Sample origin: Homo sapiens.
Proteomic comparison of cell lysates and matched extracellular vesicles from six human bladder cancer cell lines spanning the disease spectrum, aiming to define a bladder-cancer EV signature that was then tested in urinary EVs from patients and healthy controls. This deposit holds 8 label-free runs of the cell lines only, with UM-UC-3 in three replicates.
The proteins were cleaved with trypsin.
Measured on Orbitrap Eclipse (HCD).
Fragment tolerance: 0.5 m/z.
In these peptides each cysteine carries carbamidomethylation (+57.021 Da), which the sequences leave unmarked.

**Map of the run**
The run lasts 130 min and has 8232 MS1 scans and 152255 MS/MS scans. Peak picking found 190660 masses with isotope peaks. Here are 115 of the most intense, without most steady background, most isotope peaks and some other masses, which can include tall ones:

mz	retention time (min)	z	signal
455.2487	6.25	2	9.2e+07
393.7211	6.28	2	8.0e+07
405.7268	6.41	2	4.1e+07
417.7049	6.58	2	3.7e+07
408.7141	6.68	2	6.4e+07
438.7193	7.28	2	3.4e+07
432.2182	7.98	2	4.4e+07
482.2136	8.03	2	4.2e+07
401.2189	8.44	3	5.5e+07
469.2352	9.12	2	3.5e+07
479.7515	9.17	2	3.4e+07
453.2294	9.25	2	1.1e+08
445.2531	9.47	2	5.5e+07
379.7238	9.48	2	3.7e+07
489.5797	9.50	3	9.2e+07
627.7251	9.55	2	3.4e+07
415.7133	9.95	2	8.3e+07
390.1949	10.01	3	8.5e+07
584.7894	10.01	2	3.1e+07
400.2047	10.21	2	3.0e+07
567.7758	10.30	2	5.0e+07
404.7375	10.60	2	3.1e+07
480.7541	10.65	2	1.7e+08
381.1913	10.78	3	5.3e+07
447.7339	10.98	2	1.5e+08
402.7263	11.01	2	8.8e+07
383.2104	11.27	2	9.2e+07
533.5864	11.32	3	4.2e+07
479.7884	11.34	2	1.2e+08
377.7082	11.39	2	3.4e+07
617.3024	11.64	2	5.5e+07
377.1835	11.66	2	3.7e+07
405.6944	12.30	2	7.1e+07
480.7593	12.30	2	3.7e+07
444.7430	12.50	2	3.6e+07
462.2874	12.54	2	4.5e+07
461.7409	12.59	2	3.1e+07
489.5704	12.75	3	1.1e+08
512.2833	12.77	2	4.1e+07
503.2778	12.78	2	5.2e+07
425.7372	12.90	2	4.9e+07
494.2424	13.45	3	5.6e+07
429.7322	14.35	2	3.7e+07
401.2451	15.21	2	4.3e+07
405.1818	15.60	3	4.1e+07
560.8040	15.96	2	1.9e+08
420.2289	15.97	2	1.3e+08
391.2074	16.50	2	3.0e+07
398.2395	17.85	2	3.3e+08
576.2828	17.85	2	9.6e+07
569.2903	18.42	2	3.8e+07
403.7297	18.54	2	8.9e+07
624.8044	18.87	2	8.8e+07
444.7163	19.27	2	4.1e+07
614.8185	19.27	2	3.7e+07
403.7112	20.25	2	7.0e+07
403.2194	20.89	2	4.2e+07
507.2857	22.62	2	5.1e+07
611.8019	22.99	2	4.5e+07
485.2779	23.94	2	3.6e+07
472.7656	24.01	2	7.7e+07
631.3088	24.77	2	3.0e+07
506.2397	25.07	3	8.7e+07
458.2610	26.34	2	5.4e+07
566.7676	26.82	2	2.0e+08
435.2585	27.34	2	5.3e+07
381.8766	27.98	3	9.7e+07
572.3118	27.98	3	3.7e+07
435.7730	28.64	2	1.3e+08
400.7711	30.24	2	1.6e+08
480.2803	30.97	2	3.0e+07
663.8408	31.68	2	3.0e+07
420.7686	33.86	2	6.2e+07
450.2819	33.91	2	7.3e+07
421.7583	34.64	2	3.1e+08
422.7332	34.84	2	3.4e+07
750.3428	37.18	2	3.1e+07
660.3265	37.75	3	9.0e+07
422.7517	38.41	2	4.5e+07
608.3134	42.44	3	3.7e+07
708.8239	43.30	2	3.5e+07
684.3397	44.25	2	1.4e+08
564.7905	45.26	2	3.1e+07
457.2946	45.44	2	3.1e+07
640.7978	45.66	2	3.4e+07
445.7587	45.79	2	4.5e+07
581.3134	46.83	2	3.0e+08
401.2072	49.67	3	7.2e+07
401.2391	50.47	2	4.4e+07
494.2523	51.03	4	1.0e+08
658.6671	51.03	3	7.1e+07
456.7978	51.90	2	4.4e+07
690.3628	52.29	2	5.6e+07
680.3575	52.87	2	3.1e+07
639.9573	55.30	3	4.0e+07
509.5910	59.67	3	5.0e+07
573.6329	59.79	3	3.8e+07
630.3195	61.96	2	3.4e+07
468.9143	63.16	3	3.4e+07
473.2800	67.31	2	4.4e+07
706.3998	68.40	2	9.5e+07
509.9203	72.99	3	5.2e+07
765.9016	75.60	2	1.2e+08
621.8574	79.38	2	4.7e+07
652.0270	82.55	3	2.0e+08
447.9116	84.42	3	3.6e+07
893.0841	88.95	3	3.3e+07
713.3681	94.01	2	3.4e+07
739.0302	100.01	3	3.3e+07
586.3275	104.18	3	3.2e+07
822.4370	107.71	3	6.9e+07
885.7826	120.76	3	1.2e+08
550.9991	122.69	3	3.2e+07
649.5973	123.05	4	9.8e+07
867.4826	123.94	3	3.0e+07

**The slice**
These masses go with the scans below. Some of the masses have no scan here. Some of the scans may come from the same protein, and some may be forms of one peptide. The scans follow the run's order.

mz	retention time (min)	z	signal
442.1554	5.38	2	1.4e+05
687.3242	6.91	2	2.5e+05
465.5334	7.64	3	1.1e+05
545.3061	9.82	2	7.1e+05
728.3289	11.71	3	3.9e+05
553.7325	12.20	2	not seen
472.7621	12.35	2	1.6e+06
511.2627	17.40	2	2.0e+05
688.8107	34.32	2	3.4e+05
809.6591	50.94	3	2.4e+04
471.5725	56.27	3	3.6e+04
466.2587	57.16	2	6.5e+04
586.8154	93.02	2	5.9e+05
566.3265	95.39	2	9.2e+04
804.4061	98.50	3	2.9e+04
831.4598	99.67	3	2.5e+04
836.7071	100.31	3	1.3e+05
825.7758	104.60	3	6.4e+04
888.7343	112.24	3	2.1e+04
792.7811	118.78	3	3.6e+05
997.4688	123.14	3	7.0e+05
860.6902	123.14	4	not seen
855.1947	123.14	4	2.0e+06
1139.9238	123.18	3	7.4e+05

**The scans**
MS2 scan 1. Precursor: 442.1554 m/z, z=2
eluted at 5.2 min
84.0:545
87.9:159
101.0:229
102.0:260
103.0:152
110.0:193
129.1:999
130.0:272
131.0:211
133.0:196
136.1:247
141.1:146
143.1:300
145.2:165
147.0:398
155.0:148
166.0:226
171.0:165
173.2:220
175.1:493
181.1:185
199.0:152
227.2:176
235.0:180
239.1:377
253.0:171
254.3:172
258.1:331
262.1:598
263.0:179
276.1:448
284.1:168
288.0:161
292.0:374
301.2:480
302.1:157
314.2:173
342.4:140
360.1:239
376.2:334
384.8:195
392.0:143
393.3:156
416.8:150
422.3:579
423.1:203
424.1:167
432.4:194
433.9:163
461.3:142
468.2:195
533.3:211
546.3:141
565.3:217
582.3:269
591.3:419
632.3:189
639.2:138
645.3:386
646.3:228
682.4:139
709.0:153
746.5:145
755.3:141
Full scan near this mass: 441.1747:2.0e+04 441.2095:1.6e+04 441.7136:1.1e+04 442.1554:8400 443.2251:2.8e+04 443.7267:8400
Explained peaks: 175.1 (y1), 262.1 (y2), 422.3 (y3), 582.3 (y4), 292.0 (y4++), 284.1 (b3-H2O), 102.0 (a1), 423.1 (y3 M+1)
Proposed peptide: EGDCCSR
Assignment confidence: very likely
Protein: Methylthioribulose-1-phosphate dehydratase (APIP, Q96GX9)

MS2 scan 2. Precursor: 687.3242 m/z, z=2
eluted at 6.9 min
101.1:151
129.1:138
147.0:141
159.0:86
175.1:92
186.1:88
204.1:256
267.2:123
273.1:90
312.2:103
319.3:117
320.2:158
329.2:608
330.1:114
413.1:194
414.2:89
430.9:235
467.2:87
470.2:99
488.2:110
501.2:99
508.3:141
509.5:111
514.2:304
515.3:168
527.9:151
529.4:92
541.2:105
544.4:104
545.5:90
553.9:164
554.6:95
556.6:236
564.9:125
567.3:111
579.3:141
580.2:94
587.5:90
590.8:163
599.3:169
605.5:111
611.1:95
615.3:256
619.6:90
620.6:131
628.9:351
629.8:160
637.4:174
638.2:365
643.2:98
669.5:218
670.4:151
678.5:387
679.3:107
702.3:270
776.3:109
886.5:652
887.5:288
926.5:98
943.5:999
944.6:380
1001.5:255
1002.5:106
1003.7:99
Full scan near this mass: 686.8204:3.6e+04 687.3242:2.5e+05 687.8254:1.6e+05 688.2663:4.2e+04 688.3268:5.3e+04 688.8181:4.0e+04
Explained peaks: 175.1 (y1), 329.2 (y3), 514.2 (y5), 615.3 (y6), 702.3 (y7), 886.5 (y9), 943.5 (y10), 564.9 (y12++), 159.0 (b2), 488.2 (b6), 312.2 (y3-NH3), 926.5 (y10-NH3), 413.1 (b5-H2O), 470.2 (b6-H2O), 567.3 (b7-H2O), 678.5 (prec-H2O++), 887.5 (y9 M+1), 944.6 (y10 M+1)
Proposed peptide: TGSGQGPSSTGQPGR
Assignment confidence: near certain
Protein: Protein AHNAK2 (AHNAK2, Q8IVF2)

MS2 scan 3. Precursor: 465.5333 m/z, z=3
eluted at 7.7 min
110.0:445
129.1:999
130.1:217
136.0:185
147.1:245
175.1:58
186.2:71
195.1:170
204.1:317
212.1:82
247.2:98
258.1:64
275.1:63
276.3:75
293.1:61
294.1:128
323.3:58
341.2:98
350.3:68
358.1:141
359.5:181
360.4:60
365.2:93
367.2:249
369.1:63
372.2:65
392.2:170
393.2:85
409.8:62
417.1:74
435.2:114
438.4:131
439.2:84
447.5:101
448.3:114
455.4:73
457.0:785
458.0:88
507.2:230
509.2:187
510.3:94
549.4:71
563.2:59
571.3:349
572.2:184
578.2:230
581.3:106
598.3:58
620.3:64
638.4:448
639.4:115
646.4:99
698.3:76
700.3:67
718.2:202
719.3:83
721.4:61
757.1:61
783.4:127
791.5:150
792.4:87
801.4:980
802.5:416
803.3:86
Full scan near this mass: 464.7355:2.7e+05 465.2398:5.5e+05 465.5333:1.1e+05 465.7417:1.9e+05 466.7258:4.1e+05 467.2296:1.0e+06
Explained peaks: 175.1 (y1), 392.2 (y3), 507.2 (y4), 578.2 (y5), 447.5 (y8++), 258.1 (b2), 718.2 (b6), 359.5 (b6++), 369.1 (b3-H2O), 700.3 (b6-H2O), 719.3 (b6 M+1)
Proposed peptide: EKEDTDVADGCR
Assignment confidence: near certain
Protein: Protein AHNAK2 (AHNAK2, Q8IVF2)

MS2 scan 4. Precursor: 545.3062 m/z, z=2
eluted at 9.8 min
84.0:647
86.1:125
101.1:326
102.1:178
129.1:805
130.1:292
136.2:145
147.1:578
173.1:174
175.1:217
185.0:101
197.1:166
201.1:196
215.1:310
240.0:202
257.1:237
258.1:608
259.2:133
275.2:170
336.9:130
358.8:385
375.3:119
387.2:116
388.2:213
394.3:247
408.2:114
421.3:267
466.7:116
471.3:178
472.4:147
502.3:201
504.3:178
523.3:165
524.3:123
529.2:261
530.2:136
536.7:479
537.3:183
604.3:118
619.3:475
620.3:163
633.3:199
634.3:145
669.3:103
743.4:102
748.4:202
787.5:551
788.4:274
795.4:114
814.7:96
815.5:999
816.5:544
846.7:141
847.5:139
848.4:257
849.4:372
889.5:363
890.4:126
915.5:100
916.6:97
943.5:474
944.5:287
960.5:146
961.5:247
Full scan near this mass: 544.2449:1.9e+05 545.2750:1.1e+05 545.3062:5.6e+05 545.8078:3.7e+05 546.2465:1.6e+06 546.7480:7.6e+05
Explained peaks: 147.1 (y1), 275.2 (y2), 471.3 (y4), 669.3 (y6), 421.3 (b3), 619.3 (b5), 358.8 (b6++), 815.5 (b7), 943.5 (b8), 129.1 (y1-H2O), 257.1 (y2-H2O), 536.7 (prec-H2O++), 620.3 (b5 M+1), 816.5 (b7 M+1), 944.5 (b8 M+1)
Proposed peptide: YTRPTPVQK
Assignment confidence: very likely
Lower-ranked matches: SLRDFNIPK (long shot)

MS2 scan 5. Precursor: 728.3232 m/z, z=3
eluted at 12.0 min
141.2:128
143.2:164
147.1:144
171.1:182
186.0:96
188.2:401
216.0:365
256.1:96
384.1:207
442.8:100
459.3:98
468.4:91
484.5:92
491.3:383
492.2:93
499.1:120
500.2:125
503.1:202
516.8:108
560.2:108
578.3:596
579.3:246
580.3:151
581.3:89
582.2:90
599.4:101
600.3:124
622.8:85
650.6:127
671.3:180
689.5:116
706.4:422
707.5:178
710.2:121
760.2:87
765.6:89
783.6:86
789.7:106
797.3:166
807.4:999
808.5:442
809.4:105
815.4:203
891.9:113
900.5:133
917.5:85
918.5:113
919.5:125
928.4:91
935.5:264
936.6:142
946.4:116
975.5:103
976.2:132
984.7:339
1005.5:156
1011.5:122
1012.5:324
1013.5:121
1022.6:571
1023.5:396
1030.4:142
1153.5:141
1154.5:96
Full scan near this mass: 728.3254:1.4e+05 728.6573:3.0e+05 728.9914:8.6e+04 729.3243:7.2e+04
Explained peaks: none
Proposed peptide: no confident match

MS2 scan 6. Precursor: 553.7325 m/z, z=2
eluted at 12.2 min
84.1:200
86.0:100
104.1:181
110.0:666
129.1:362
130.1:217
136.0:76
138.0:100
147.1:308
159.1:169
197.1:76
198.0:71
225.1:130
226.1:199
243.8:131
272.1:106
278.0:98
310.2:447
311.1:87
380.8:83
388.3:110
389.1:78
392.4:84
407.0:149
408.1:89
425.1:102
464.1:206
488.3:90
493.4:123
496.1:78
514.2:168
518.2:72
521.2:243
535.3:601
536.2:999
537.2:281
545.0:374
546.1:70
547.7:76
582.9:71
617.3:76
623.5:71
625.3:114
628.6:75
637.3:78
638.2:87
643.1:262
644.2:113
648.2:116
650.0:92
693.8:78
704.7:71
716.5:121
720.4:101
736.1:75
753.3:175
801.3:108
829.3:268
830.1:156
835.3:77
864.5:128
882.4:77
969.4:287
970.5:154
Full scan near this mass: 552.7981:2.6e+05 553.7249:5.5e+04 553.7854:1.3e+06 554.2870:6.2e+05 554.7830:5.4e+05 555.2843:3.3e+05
Explained peaks: 147.1 (y1), 278.0 (y2), 464.1 (y3), 753.3 (y6), 882.4 (y7), 969.4 (y8), 225.1 (b2), 643.1 (b6), 829.3 (b7), 129.1 (y1-H2O), 648.2 (y5-H2O), 625.3 (b6-H2O), 197.1 (a2), 545.0 (prec-H2O++), 104.1 (imm(M)), 159.1 (imm(W)), 644.2 (b6 M+1), 970.5 (y8 M+1)
Proposed peptide: HSESSDWMK
Assignment confidence: near certain
Protein: Membrane-associated guanylate kinase, WW and PDZ domain-containing protein 3 (MAGI3, Q5TCQ9)

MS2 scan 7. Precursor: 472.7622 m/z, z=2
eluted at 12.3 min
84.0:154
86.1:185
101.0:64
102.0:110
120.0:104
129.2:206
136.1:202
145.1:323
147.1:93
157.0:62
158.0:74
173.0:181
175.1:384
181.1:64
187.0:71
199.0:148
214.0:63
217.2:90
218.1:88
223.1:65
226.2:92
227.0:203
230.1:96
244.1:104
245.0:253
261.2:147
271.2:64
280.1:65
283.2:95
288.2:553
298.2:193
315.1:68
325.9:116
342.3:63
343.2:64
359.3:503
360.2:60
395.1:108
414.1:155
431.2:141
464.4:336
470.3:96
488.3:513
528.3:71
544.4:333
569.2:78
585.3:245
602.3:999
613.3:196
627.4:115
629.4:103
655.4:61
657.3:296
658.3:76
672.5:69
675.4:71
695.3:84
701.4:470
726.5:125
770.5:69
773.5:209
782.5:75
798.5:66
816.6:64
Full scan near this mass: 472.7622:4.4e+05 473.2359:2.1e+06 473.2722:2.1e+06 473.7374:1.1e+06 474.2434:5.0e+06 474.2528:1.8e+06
Explained peaks: 175.1 (y1), 288.2 (y2), 602.3 (y6), 701.4 (y7), 173.0 (b2), 244.1 (b3), 343.2 (b4), 657.3 (b8), 770.5 (b9), 158.0 (y1-NH3), 271.2 (y2-NH3), 585.3 (y6-NH3), 145.1 (a2), 315.1 (a4), 86.1 (imm(L/I)), 658.3 (b8 M+1)
Proposed peptide: GDAVVGASLR
Assignment confidence: likely
Protein: Growth hormone secretagogue receptor type 1 (GHSR, Q92847), if the peptide is right

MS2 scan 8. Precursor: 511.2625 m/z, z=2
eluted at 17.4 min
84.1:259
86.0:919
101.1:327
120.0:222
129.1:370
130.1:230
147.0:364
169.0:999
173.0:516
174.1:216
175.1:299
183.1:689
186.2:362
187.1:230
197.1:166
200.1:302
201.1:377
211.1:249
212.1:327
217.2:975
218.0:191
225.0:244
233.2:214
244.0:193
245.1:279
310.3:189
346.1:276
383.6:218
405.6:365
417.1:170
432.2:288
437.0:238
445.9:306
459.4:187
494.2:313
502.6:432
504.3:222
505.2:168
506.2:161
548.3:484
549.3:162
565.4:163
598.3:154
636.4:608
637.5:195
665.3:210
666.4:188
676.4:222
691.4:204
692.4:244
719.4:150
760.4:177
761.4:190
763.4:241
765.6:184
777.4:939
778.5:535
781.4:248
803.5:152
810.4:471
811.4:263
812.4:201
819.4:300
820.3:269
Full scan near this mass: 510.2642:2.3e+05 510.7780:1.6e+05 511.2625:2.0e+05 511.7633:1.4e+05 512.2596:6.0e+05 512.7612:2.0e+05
Explained peaks: 147.0 (y1), 417.1 (y4), 548.3 (y5), 777.4 (y7), 245.1 (b2), 129.1 (y1-H2O), 200.1 (y2-H2O), 217.2 (a2), 346.1 (b3 or y3), 676.4 (y6 or b6), 502.6 (prec-H2O++), 549.3 (y5 M+1), 778.5 (y7 M+1)
Proposed peptide: LMTQMAQAK
Assignment confidence: near certain
Protein: Tripartite motif-containing protein 44 (TRIM44, Q96DX7)

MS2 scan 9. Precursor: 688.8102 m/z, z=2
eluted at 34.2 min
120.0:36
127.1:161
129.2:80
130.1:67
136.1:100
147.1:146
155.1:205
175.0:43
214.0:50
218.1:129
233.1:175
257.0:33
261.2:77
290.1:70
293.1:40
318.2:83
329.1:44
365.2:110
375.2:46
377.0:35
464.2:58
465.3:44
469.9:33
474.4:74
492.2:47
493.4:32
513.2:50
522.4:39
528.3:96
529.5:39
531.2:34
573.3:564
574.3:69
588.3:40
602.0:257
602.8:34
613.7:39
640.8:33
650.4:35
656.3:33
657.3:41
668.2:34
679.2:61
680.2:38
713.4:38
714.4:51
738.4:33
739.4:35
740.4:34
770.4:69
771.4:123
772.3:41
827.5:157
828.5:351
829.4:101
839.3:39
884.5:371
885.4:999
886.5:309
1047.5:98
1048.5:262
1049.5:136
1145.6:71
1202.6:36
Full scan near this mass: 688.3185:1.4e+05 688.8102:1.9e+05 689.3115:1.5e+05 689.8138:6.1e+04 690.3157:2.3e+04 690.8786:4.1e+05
Explained peaks: 175.0 (y1), 290.1 (y2), 588.3 (y5), 885.4 (y8), 492.2 (b5), 1202.6 (b12), 668.2 (y6-NH3), 771.4 (b8-H2O), 120.0 (a1), 464.2 (a5), 772.3 (b8-H2O M+1)
Proposed peptide: M[Oxidation]EAGSSLPPNSDR
Assignment confidence: very likely
Protein: Protocadherin beta-1 (PCDHB1, Q9Y5F3)

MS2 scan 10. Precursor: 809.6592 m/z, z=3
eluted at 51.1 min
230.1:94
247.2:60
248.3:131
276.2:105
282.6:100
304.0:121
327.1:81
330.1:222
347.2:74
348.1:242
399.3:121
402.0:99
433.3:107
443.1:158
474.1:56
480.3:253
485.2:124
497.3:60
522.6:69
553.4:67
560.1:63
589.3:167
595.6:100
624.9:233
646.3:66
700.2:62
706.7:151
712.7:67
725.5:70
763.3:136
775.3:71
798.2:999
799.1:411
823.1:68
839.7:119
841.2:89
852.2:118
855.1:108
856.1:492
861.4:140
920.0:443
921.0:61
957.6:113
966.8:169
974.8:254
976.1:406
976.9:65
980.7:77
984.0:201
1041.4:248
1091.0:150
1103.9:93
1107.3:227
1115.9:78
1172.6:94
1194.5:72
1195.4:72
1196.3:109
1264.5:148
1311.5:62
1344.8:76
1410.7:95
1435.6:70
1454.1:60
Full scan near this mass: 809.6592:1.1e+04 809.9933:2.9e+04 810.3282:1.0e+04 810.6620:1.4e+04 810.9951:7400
Explained peaks: 276.2 (y2), 480.3 (y4), 1107.3 (y9), 1194.5 (y10), 1410.7 (y12), 798.2 (y14++), 920.0 (y16++), 984.0 (y17++), 1091.0 (y19++), 247.2 (b2), 348.1 (b3), 589.3 (b5), 852.2 (b15++), 646.3 (y11-H2O++), 330.1 (b3-H2O), 443.1 (b4-H2O), 700.2 (b6-H2O), 433.3 (a4), 974.8 (b17++ or y17-H2O++)
Proposed peptide: MDTIQEDPSTDSHMDEDGFEK
Assignment confidence: near certain
Protein: Disintegrin and metalloproteinase domain-containing protein 17 (ADAM17, P78536)

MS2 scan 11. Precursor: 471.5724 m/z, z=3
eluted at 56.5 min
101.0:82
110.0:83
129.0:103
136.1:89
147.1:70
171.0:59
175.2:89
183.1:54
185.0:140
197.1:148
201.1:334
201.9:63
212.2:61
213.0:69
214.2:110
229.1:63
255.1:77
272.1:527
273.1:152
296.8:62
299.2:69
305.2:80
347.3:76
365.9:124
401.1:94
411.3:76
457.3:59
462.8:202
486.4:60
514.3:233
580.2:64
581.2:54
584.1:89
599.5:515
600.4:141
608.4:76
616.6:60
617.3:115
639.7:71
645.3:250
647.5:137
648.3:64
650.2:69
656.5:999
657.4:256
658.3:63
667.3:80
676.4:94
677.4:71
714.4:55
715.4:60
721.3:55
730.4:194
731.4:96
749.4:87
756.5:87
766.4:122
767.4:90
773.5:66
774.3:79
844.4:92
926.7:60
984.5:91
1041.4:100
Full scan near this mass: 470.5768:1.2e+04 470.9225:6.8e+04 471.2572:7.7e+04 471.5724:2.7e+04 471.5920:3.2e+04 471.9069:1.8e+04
Explained peaks: 175.2 (y1), 213.0 (b2), 214.2 (b4++), 272.1 (b5++), 599.5 (b6), 714.4 (b7), 486.4 (b10++), 584.1 (b12++), 229.1 (y2-NH3), 185.0 (a2), 514.3 (a5), 600.4 (b6 M+1)
Proposed peptide: LVDVDGDEAGVPAR
Assignment confidence: toss-up
Lower-ranked matches: AEAAVESAVAGPQGR (long shot)
Protein: RasGAP-activating-like protein 1 (RASAL1, O95294), if the peptide is right

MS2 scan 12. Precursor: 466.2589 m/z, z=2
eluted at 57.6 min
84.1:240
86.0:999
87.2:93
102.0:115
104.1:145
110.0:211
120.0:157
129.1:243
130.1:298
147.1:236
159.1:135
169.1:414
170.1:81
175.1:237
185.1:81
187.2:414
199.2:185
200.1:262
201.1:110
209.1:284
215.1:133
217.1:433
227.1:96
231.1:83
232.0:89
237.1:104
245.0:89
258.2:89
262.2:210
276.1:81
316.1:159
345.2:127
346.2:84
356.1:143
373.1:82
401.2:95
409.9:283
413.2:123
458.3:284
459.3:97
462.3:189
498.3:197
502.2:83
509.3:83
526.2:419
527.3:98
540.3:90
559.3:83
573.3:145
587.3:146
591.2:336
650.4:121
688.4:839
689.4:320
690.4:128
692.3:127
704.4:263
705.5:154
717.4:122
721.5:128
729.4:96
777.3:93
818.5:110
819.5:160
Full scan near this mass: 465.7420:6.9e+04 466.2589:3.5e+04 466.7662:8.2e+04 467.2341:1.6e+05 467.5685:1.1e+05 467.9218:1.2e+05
Explained peaks: 147.1 (y1), 559.3 (y5), 245.0 (b2), 373.1 (b3), 587.3 (b5), 688.4 (b6), 129.1 (y1-H2O), 130.1 (y1-NH3), 356.1 (b3-NH3), 102.0 (a1), 217.1 (a2), 227.1 (b2-H2O or y2-NH3), 345.2 (y3 or a3), 86.0 (imm(L/I)), 689.4 (b6 M+1)
Proposed peptide: EDKITTPK
Assignment confidence: toss-up
Lower-ranked matches: LSEAGVLDK (long shot)
Protein: AN1-type zinc finger protein 5 (ZFAND5, O76080), if the peptide is right

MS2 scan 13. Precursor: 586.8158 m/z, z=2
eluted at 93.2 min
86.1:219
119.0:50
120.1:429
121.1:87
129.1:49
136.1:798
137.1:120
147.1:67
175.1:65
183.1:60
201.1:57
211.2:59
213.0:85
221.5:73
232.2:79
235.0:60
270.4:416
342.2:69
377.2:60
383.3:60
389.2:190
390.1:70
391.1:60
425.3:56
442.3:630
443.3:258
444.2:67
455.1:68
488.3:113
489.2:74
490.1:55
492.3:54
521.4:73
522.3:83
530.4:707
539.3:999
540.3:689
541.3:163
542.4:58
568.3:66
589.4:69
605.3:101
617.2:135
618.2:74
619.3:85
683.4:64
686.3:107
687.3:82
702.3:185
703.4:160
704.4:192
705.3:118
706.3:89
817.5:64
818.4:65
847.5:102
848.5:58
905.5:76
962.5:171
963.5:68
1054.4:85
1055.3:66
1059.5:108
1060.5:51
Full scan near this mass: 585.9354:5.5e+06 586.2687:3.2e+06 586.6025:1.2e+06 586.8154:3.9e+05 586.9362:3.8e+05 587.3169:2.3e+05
Explained peaks: 147.1 (y1), 377.2 (y3), 492.3 (y4), 605.3 (y5), 847.5 (y7), 962.5 (y8), 1059.5 (y9), 530.4 (y9++), 211.2 (b2), 455.1 (b4), 568.3 (b5), 129.1 (y1-H2O), 183.1 (a2), 848.5 (y7 M+1), 963.5 (y8 M+1), 1060.5 (y9 M+1)
Proposed peptide: IPDEIIDMVK
Assignment confidence: very likely
Protein: U6 snRNA-associated Sm-like protein LSm4 (LSM4, Q9Y4Z0)

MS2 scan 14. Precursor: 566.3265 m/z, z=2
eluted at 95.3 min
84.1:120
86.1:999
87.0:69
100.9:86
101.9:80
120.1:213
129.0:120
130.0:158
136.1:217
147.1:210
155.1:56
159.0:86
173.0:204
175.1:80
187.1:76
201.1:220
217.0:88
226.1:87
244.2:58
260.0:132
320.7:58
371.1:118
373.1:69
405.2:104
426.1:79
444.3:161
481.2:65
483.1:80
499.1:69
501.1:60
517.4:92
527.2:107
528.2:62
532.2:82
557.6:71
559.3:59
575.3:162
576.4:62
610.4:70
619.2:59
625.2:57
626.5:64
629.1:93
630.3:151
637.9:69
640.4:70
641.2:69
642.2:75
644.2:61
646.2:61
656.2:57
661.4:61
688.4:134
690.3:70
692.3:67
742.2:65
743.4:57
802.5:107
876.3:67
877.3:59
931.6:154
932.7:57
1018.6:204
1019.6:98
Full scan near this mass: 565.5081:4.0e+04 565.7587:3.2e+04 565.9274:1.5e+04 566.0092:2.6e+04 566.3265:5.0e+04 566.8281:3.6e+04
Explained peaks: 147.1 (y1), 575.3 (y5), 688.4 (y6), 802.5 (y7), 931.6 (y8), 1018.6 (y9), 201.1 (b2), 129.0 (y1-H2O), 130.0 (y1-NH3), 426.1 (b4-H2O), 742.2 (b7-NH3), 173.0 (a2), 444.3 (y4 or b4), 576.4 (y5 M+1), 932.7 (y8 M+1), 1019.6 (y9 M+1)
Proposed peptide: ISENLMAIIK
Assignment confidence: near certain
Protein: DNA excision repair protein ERCC-6-like (ERCC6L, Q2NKX8)

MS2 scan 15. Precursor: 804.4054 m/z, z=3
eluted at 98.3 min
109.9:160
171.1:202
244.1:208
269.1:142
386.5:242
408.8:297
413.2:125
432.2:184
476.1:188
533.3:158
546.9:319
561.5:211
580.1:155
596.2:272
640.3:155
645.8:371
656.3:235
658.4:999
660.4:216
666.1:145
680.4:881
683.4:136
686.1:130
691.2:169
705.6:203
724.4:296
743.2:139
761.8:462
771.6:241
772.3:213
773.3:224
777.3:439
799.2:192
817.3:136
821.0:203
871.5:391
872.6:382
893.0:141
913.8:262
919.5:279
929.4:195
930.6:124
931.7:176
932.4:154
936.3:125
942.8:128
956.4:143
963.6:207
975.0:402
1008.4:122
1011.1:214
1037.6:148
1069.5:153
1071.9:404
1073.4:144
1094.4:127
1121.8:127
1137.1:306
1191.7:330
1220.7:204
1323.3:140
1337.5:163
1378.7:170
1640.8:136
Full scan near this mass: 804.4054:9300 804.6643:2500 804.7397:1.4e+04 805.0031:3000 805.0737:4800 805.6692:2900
Explained peaks: 658.4 (y6), 772.3 (y7), 871.5 (y8), 1121.8 (y10), 1220.7 (y11), 660.4 (y12++), 413.2 (b4), 408.8 (b7++), 929.4 (b8), 546.9 (b9++), 1191.7 (b10), 596.2 (b10++), 645.8 (b11++), 640.3 (y6-H2O), 680.4 (b12-H2O++), 761.8 (b13-H2O++), 561.5 (y10++ or y5), 109.9 (imm(H)), 930.6 (b8 M+1)
Proposed peptide: DSPLEHHLYVVSYVNPGEVTR
Assignment confidence: near certain
Protein: Dipeptidyl peptidase 8 (DPP8, Q6V1X1)

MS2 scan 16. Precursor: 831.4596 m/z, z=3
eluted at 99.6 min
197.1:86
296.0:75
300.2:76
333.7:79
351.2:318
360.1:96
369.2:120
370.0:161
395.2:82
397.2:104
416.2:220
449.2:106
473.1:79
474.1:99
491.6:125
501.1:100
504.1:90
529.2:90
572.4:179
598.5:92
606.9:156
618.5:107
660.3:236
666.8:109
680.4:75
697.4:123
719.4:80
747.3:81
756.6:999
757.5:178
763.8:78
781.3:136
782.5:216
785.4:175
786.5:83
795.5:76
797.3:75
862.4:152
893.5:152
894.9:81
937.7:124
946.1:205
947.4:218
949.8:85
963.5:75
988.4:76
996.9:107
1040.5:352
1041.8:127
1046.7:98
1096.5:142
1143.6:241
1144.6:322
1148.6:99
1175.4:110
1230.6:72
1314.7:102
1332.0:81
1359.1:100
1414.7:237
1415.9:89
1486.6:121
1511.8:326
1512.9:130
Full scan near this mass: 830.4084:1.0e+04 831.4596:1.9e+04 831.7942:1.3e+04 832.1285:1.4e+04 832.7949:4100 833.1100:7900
Explained peaks: 416.2 (y3), 719.4 (y6), 947.4 (y8), 474.1 (y8++), 1046.7 (y9), 1143.6 (y10), 572.4 (y10++), 1230.6 (y11), 1414.7 (y13), 1511.8 (y14), 756.6 (y14++), 996.9 (y19++), 1040.5 (y20++), 300.2 (b3), 747.3 (y14-H2O++), 395.2 (b4-H2O), 963.5 (b10-H2O), 1512.9 (y14 M+1)
Proposed peptide: TPTISPVITAPPSSPVLDTSDIRK
Assignment confidence: near certain
Protein: Protein bicaudal D homolog 1 (BICD1, Q96G01)

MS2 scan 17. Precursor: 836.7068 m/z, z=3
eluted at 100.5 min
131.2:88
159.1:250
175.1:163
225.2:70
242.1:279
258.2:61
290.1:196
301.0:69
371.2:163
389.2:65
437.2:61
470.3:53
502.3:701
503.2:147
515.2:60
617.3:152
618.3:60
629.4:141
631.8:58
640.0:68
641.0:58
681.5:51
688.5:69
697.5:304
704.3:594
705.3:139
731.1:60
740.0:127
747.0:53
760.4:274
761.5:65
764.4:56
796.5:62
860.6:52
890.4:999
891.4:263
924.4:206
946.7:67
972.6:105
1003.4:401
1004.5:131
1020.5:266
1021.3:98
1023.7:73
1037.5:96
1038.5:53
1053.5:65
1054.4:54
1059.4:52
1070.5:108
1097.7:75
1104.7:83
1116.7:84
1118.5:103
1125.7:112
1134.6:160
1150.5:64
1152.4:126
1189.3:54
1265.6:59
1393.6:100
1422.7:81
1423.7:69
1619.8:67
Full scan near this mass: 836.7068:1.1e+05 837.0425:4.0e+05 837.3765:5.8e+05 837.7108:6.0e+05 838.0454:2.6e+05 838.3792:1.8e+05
Explained peaks: 175.1 (y1), 515.2 (y4), 258.2 (y4++), 629.4 (y5), 760.4 (y6), 946.7 (y7), 1422.7 (y11), 972.6 (y16++), 1104.7 (y18++), 301.0 (b3), 159.1 (imm(W)), 1423.7 (y11 M+1)
Proposed peptide: NGETYN[Deamidated]GHLVSCDNWMNINLR
Assignment confidence: toss-up
Lower-ranked matches: NGETYNGHLVSCDN[Deamidated]WMNINLR (long shot)
Protein: U6 snRNA-associated Sm-like protein LSm4 (LSM4, Q9Y4Z0)

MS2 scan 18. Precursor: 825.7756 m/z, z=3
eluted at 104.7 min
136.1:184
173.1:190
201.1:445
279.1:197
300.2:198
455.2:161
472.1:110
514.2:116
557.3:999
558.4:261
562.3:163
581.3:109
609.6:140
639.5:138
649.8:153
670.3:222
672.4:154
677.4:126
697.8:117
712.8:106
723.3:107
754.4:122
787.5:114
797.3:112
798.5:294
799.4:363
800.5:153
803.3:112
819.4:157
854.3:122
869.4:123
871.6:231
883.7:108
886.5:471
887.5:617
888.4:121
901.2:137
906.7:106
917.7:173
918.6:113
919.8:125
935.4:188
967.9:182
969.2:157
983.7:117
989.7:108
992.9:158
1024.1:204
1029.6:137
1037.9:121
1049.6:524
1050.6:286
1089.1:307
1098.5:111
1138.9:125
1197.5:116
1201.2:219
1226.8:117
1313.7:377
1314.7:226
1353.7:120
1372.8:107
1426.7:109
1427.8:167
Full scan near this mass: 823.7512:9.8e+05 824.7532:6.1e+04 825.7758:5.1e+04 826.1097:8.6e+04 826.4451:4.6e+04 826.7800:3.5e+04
Explained peaks: 557.3 (y5), 670.3 (y6), 799.4 (y7), 886.5 (y8), 1049.6 (y9), 639.5 (y11++), 917.7 (y16++), 967.9 (y17++), 201.1 (b2), 300.2 (b3), 798.5 (b7), 1313.7 (b12), 1426.7 (b13), 869.4 (y8-NH3), 173.1 (a2), 136.1 (imm(Y)), 558.4 (y5 M+1), 800.5 (y7 M+1), 1050.6 (y9 M+1), 1314.7 (b12 M+1)
Proposed peptide: SLVLQTRPESSDLYSEIPALTR
Assignment confidence: near certain
Protein: FH1/FH2 domain-containing protein 1 (FHOD1, Q9Y613)

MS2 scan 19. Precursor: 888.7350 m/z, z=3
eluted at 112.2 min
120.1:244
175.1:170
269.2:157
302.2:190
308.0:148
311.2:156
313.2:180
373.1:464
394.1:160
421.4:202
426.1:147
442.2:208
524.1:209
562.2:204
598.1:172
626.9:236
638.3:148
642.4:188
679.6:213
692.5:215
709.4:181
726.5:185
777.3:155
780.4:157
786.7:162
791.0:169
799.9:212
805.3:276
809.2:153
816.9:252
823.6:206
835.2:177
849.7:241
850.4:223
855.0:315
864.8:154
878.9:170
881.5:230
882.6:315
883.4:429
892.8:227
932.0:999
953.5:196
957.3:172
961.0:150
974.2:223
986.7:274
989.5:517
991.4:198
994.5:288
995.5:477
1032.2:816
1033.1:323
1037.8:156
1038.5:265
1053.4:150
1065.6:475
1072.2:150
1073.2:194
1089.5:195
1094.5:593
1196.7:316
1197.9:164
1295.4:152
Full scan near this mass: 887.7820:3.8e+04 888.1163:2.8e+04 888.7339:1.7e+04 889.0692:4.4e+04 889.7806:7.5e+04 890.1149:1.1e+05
Explained peaks: 175.1 (y1), 524.1 (y4), 881.5 (y7), 994.5 (y8), 1065.6 (y9), 1196.7 (y10), 442.2 (b4), 598.1 (b6), 892.8 (b18++), 957.3 (b19++), 780.4 (b8-H2O), 120.1 (imm(F)), 1197.9 (y10 M+1)
Proposed peptide: GSHCGVSIGEDGPSQMALEDLAMFR
Assignment confidence: very likely
Protein: Transketolase (TKT, P29401)

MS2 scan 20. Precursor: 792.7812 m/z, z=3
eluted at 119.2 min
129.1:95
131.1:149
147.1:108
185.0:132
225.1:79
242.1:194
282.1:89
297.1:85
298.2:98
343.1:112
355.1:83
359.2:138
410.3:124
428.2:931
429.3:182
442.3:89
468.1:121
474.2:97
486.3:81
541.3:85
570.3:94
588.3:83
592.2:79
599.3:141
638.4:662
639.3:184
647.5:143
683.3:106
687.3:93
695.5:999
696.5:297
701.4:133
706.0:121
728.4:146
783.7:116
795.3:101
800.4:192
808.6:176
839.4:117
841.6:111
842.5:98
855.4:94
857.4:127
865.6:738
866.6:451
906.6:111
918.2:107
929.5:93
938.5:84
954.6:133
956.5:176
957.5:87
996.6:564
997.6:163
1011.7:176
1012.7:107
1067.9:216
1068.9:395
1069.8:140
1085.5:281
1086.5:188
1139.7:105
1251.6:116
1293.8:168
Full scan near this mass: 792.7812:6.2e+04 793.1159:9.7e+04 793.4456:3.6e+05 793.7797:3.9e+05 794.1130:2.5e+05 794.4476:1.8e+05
Explained peaks: 147.1 (y1), 359.2 (y3), 1067.9 (y19++), 599.3 (b5), 929.5 (b17++), 129.1 (y1-H2O), 638.4 (y5-H2O), 225.1 (b2-H2O), 855.4 (b7-H2O), 695.5 (b6-H2O or y13++), 639.3 (y5-H2O M+1)
Proposed peptide: ELRTVNCLLVGAIAIPHCVLK
Assignment confidence: toss-up
Lower-ranked matches: LQLNGNLQLELAQVLAQERPK with an M+1 precursor (long shot)
Protein: Polynucleotide 5'-hydroxyl-kinase NOL9 (NOL9, Q5SY16), if the peptide is right

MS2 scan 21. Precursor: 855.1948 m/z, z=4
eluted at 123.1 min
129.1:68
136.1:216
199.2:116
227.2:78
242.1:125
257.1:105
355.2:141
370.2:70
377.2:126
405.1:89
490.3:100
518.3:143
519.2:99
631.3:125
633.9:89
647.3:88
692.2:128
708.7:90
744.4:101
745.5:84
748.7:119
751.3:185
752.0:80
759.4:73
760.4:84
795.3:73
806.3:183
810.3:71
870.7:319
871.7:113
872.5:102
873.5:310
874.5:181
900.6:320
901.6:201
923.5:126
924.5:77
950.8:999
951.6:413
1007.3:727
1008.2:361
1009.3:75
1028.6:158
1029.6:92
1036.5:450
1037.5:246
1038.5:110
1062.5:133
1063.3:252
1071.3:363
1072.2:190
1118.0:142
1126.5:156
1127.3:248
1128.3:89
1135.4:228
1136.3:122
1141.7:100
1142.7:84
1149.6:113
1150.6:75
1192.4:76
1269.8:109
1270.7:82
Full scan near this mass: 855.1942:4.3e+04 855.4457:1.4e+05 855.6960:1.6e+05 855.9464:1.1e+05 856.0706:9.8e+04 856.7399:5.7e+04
Explained peaks: 377.2 (y3), 490.3 (y4), 900.6 (y8), 1028.6 (y9), 1141.7 (y10), 1269.8 (y11), 692.2 (y12++), 748.7 (y13++), 806.3 (y14++), 870.7 (y15++), 950.8 (y16++), 1007.3 (y17++), 1071.3 (y18++), 1135.4 (y19++), 227.2 (b2), 355.2 (b3), 744.4 (b6), 873.5 (b7), 1036.5 (b8), 1149.6 (b9), 129.1 (y1-H2O), 199.2 (a2), 136.1 (imm(Y)), 874.5 (b7 M+1), 901.6 (y8 M+1), 1029.6 (y9 M+1), 1037.5 (b8 M+1), 1142.7 (y10 M+1), 1150.6 (b9 M+1), 1270.7 (y11 M+1)
Proposed peptide: ILQMEEEYIQQLCEDIIQLKPDVVITEK
Assignment confidence: near certain
Protein: T-complex protein 1 subunit gamma (CCT3, P49368)

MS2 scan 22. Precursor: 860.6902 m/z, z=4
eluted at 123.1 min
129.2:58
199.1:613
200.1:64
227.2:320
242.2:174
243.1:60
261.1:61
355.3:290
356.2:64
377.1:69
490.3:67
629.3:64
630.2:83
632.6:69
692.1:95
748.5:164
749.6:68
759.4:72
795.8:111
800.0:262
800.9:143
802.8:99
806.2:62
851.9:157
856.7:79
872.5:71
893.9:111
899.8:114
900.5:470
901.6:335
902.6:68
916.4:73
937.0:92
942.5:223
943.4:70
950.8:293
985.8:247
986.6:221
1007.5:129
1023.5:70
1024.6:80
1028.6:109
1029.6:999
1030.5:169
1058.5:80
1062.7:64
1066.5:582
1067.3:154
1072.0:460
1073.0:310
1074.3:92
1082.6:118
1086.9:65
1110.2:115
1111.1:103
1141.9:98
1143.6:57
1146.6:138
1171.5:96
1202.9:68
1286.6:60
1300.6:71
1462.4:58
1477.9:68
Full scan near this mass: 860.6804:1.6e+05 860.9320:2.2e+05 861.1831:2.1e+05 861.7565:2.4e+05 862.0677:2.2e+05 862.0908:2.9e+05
Against scan 21, this peptide measures about 21.98 Da heavier. Recurring here: scan 21's y8, y9, y10, y12++, y13++, y14++, y16++ and y17++. Shifted by that mass: that scan's b8 to 1058.5, b9 to 1171.5.
Explained peaks: 377.1 (y3), 490.3 (y4), 900.5 (y8), 1028.6 (y9), 1141.9 (y10), 692.1 (y12++), 748.5 (y13++), 806.2 (y14++), 950.8 (y16++), 1007.5 (y17++), 899.8 (y22+++), 985.8 (y24+++), 1072.0 (y26+++), 227.2 (b2), 355.3 (b3), 1058.5 (b8), 1171.5 (b9), 1029.6 (b16++), 129.2 (y1-H2O), 199.1 (a2), 1143.6 (a9), 356.2 (b3 M+1), 901.6 (y8 M+1)
Proposed peptide: ILQMEEEYIQQLCEDIIQLKPDVVITEK plus a sodium ion in place of a proton (+21.982 Da), site not determined
Assignment confidence: very likely
Protein: T-complex protein 1 subunit gamma (CCT3, P49368)

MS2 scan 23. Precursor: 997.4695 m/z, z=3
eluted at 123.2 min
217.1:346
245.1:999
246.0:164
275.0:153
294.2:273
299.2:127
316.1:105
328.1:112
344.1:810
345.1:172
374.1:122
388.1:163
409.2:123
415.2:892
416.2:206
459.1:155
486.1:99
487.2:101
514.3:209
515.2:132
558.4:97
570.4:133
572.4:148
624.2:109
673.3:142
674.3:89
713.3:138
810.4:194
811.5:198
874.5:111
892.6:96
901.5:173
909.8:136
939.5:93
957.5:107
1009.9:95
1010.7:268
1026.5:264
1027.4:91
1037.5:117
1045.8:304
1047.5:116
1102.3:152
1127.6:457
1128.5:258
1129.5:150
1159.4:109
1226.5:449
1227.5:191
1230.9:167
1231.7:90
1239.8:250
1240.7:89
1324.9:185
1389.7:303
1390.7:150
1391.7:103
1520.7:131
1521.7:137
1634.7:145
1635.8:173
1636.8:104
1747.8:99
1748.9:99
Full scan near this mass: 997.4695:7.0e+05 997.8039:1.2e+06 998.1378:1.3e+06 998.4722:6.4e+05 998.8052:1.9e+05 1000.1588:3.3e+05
Explained peaks: 294.2 (y2), 409.2 (y3), 572.4 (y4), 673.3 (y5), 810.4 (y6), 939.5 (y7), 1026.5 (y8), 1127.6 (y9), 1226.5 (y10), 1389.7 (y11), 1520.7 (y12), 1634.7 (y13), 1747.8 (y14), 874.5 (y14++), 1009.9 (y17++), 1045.8 (y18++), 1102.3 (y19++), 245.1 (b2), 344.1 (b3), 415.2 (b4), 514.3 (b5), 901.5 (b8), 957.5 (y16-H2O++), 217.1 (a2), 316.1 (a3), 1159.4 (y20++ or b21++), 416.2 (b4 M+1), 1027.4 (y8 M+1), 1128.5 (y9 M+1), 1227.5 (y10 M+1), 1390.7 (y11 M+1), 1521.7 (y12 M+1), 1635.8 (y13 M+1), 1748.9 (y14 M+1)
Proposed peptide: DEVAVCNLASLALNMYVTSEHTYDFK
Assignment confidence: near certain
Protein: Ribonucleoside-diphosphate reductase large subunit (RRM1, P23921)

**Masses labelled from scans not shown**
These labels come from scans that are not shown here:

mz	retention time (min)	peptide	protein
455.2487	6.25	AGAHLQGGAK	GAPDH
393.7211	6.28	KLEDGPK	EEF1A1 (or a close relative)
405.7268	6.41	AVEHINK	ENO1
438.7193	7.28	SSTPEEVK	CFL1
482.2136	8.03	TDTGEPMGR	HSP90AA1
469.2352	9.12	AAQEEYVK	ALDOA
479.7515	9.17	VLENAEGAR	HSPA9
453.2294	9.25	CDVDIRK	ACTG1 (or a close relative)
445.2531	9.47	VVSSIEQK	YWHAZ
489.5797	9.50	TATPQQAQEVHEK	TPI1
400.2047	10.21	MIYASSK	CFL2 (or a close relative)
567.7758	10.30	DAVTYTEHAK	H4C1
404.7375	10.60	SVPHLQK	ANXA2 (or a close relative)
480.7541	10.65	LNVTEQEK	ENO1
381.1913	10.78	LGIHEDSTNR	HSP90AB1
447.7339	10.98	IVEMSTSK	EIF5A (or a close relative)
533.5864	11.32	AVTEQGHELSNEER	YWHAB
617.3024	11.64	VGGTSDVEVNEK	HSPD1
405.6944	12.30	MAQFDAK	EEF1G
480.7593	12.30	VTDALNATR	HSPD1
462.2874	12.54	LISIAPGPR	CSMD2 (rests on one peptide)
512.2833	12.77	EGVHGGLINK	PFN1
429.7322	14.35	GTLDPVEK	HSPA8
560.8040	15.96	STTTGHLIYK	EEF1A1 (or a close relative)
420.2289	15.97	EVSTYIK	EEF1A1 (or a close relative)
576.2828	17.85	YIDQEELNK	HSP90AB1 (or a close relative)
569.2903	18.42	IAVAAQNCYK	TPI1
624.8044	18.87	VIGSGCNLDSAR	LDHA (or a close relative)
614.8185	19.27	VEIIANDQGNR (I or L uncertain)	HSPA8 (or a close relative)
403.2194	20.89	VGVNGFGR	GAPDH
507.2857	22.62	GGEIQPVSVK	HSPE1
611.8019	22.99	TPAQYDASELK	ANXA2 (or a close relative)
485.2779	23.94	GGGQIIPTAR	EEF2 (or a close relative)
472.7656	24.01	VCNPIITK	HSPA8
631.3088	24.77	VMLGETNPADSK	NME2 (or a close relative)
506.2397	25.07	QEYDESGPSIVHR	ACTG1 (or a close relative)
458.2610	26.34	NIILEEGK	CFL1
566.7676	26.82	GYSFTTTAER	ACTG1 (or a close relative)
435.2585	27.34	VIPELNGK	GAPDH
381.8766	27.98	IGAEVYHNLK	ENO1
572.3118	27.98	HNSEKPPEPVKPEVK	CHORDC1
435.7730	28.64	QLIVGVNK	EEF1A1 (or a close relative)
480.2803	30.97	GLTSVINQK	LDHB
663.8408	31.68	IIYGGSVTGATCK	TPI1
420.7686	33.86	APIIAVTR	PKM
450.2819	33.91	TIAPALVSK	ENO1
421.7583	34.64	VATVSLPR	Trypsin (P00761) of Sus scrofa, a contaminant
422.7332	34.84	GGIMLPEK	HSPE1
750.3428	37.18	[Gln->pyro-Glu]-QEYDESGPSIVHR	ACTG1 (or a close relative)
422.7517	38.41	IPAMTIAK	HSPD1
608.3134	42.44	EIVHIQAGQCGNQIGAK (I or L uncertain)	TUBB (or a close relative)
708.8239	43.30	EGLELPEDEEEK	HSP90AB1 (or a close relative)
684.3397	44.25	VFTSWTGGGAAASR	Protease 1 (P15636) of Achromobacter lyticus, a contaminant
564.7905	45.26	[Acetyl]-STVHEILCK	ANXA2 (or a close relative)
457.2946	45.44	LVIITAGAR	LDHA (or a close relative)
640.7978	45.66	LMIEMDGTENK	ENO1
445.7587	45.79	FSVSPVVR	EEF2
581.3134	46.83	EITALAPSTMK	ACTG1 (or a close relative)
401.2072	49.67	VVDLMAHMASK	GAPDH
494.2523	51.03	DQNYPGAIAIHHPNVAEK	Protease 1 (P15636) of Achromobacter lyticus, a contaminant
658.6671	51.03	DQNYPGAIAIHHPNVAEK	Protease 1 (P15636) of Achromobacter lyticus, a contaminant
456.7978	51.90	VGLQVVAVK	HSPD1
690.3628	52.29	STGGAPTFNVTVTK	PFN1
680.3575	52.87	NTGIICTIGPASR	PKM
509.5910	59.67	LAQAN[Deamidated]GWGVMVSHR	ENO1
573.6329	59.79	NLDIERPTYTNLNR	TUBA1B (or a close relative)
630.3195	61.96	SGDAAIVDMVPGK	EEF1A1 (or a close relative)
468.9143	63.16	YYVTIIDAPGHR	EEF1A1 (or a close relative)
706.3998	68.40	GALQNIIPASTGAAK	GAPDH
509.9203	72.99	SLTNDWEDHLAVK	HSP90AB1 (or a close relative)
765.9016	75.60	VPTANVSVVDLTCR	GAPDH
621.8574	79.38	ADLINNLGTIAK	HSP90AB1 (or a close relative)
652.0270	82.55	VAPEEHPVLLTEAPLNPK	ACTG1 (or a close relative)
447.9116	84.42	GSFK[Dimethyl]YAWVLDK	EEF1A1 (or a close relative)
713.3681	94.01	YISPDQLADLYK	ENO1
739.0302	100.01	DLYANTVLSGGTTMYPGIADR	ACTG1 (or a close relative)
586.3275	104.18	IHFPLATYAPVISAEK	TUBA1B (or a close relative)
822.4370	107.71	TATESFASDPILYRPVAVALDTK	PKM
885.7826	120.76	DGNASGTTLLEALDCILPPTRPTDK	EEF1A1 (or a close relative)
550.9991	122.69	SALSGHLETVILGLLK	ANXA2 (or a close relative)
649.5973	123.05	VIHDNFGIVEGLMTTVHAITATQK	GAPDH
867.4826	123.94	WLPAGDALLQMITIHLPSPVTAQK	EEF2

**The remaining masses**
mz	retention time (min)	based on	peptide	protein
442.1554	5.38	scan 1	EGDCCSR	APIP
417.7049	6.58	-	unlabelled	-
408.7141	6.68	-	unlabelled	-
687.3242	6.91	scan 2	TGSGQGPSSTGQPGR	AHNAK2
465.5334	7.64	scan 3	EKEDTDVADGCR	AHNAK2
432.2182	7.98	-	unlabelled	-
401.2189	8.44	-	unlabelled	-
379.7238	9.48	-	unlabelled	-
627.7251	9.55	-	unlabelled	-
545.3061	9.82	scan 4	YTRPTPVQK	-
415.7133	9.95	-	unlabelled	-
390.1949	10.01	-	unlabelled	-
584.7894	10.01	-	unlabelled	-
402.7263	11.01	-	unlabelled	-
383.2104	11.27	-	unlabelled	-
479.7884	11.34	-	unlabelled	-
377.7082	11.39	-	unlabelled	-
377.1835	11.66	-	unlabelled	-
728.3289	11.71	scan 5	unlabelled	-
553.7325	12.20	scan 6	HSESSDWMK	MAGI3
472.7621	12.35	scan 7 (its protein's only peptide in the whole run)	GDAVVGASLR (uncertain)	GHSR, if the peptide is right (rests on one peptide)
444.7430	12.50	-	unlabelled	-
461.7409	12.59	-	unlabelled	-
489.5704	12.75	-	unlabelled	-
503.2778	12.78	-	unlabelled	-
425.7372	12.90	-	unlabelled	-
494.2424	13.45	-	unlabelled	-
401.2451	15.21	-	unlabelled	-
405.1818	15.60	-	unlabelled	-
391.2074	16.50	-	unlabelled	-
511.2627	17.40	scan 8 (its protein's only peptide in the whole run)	LMTQMAQAK	TRIM44 (rests on one peptide)
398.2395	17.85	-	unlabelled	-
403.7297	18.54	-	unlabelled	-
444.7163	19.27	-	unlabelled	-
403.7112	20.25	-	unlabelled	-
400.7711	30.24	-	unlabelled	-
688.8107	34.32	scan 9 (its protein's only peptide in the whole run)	M[Oxidation]EAGSSLPPNSDR	PCDHB1 (rests on one peptide)
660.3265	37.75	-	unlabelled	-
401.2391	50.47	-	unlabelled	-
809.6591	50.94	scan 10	MDTIQEDPSTDSHMDEDGFEK	ADAM17
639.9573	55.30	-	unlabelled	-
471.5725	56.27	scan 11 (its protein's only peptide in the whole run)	LVDVDGDEAGVPAR (uncertain)	RASAL1, if the peptide is right (rests on one peptide)
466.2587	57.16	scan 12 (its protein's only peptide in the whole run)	EDKITTPK (uncertain)	ZFAND5, if the peptide is right (rests on one peptide)
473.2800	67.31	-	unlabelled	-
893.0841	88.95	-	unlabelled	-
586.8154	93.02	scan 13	IPDEIIDMVK	LSM4
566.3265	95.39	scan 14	ISENLMAIIK	ERCC6L
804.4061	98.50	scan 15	DSPLEHHLYVVSYVNPGEVTR	DPP8
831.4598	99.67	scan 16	TPTISPVITAPPSSPVLDTSDIRK	BICD1
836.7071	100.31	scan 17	NGETYN[Deamidated]GHLVSCDNWMNINLR (site uncertain)	LSM4
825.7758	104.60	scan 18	SLVLQTRPESSDLYSEIPALTR	FHOD1
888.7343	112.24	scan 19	GSHCGVSIGEDGPSQMALEDLAMFR	TKT
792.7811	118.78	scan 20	ELRTVNCLLVGAIAIPHCVLK (only a guess)	NOL9, if the peptide is right
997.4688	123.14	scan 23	DEVAVCNLASLALNMYVTSEHTYDFK	RRM1
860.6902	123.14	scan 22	ILQMEEEYIQQLCEDIIQLKPDVVITEK and a sodium ion in place of a proton (+21.982 Da), position not fixed by the fragments	CCT3
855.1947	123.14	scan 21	ILQMEEEYIQQLCEDIIQLKPDVVITEK	CCT3
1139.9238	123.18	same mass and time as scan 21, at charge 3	ILQMEEEYIQQLCEDIIQLKPDVVITEK	CCT3

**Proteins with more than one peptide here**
- Scans 2 and 3: 2 peptides of Protein AHNAK2 (AHNAK2, Q8IVF2). These scans cover residues 215-226 and 330-344 of its 5795 residues.
- Scans 13 and 17: 2 peptides of U6 snRNA-associated Sm-like protein LSm4 (LSM4, Q9Y4Z0). These scans cover residues 21-41 and 71-80 of its 139 residues.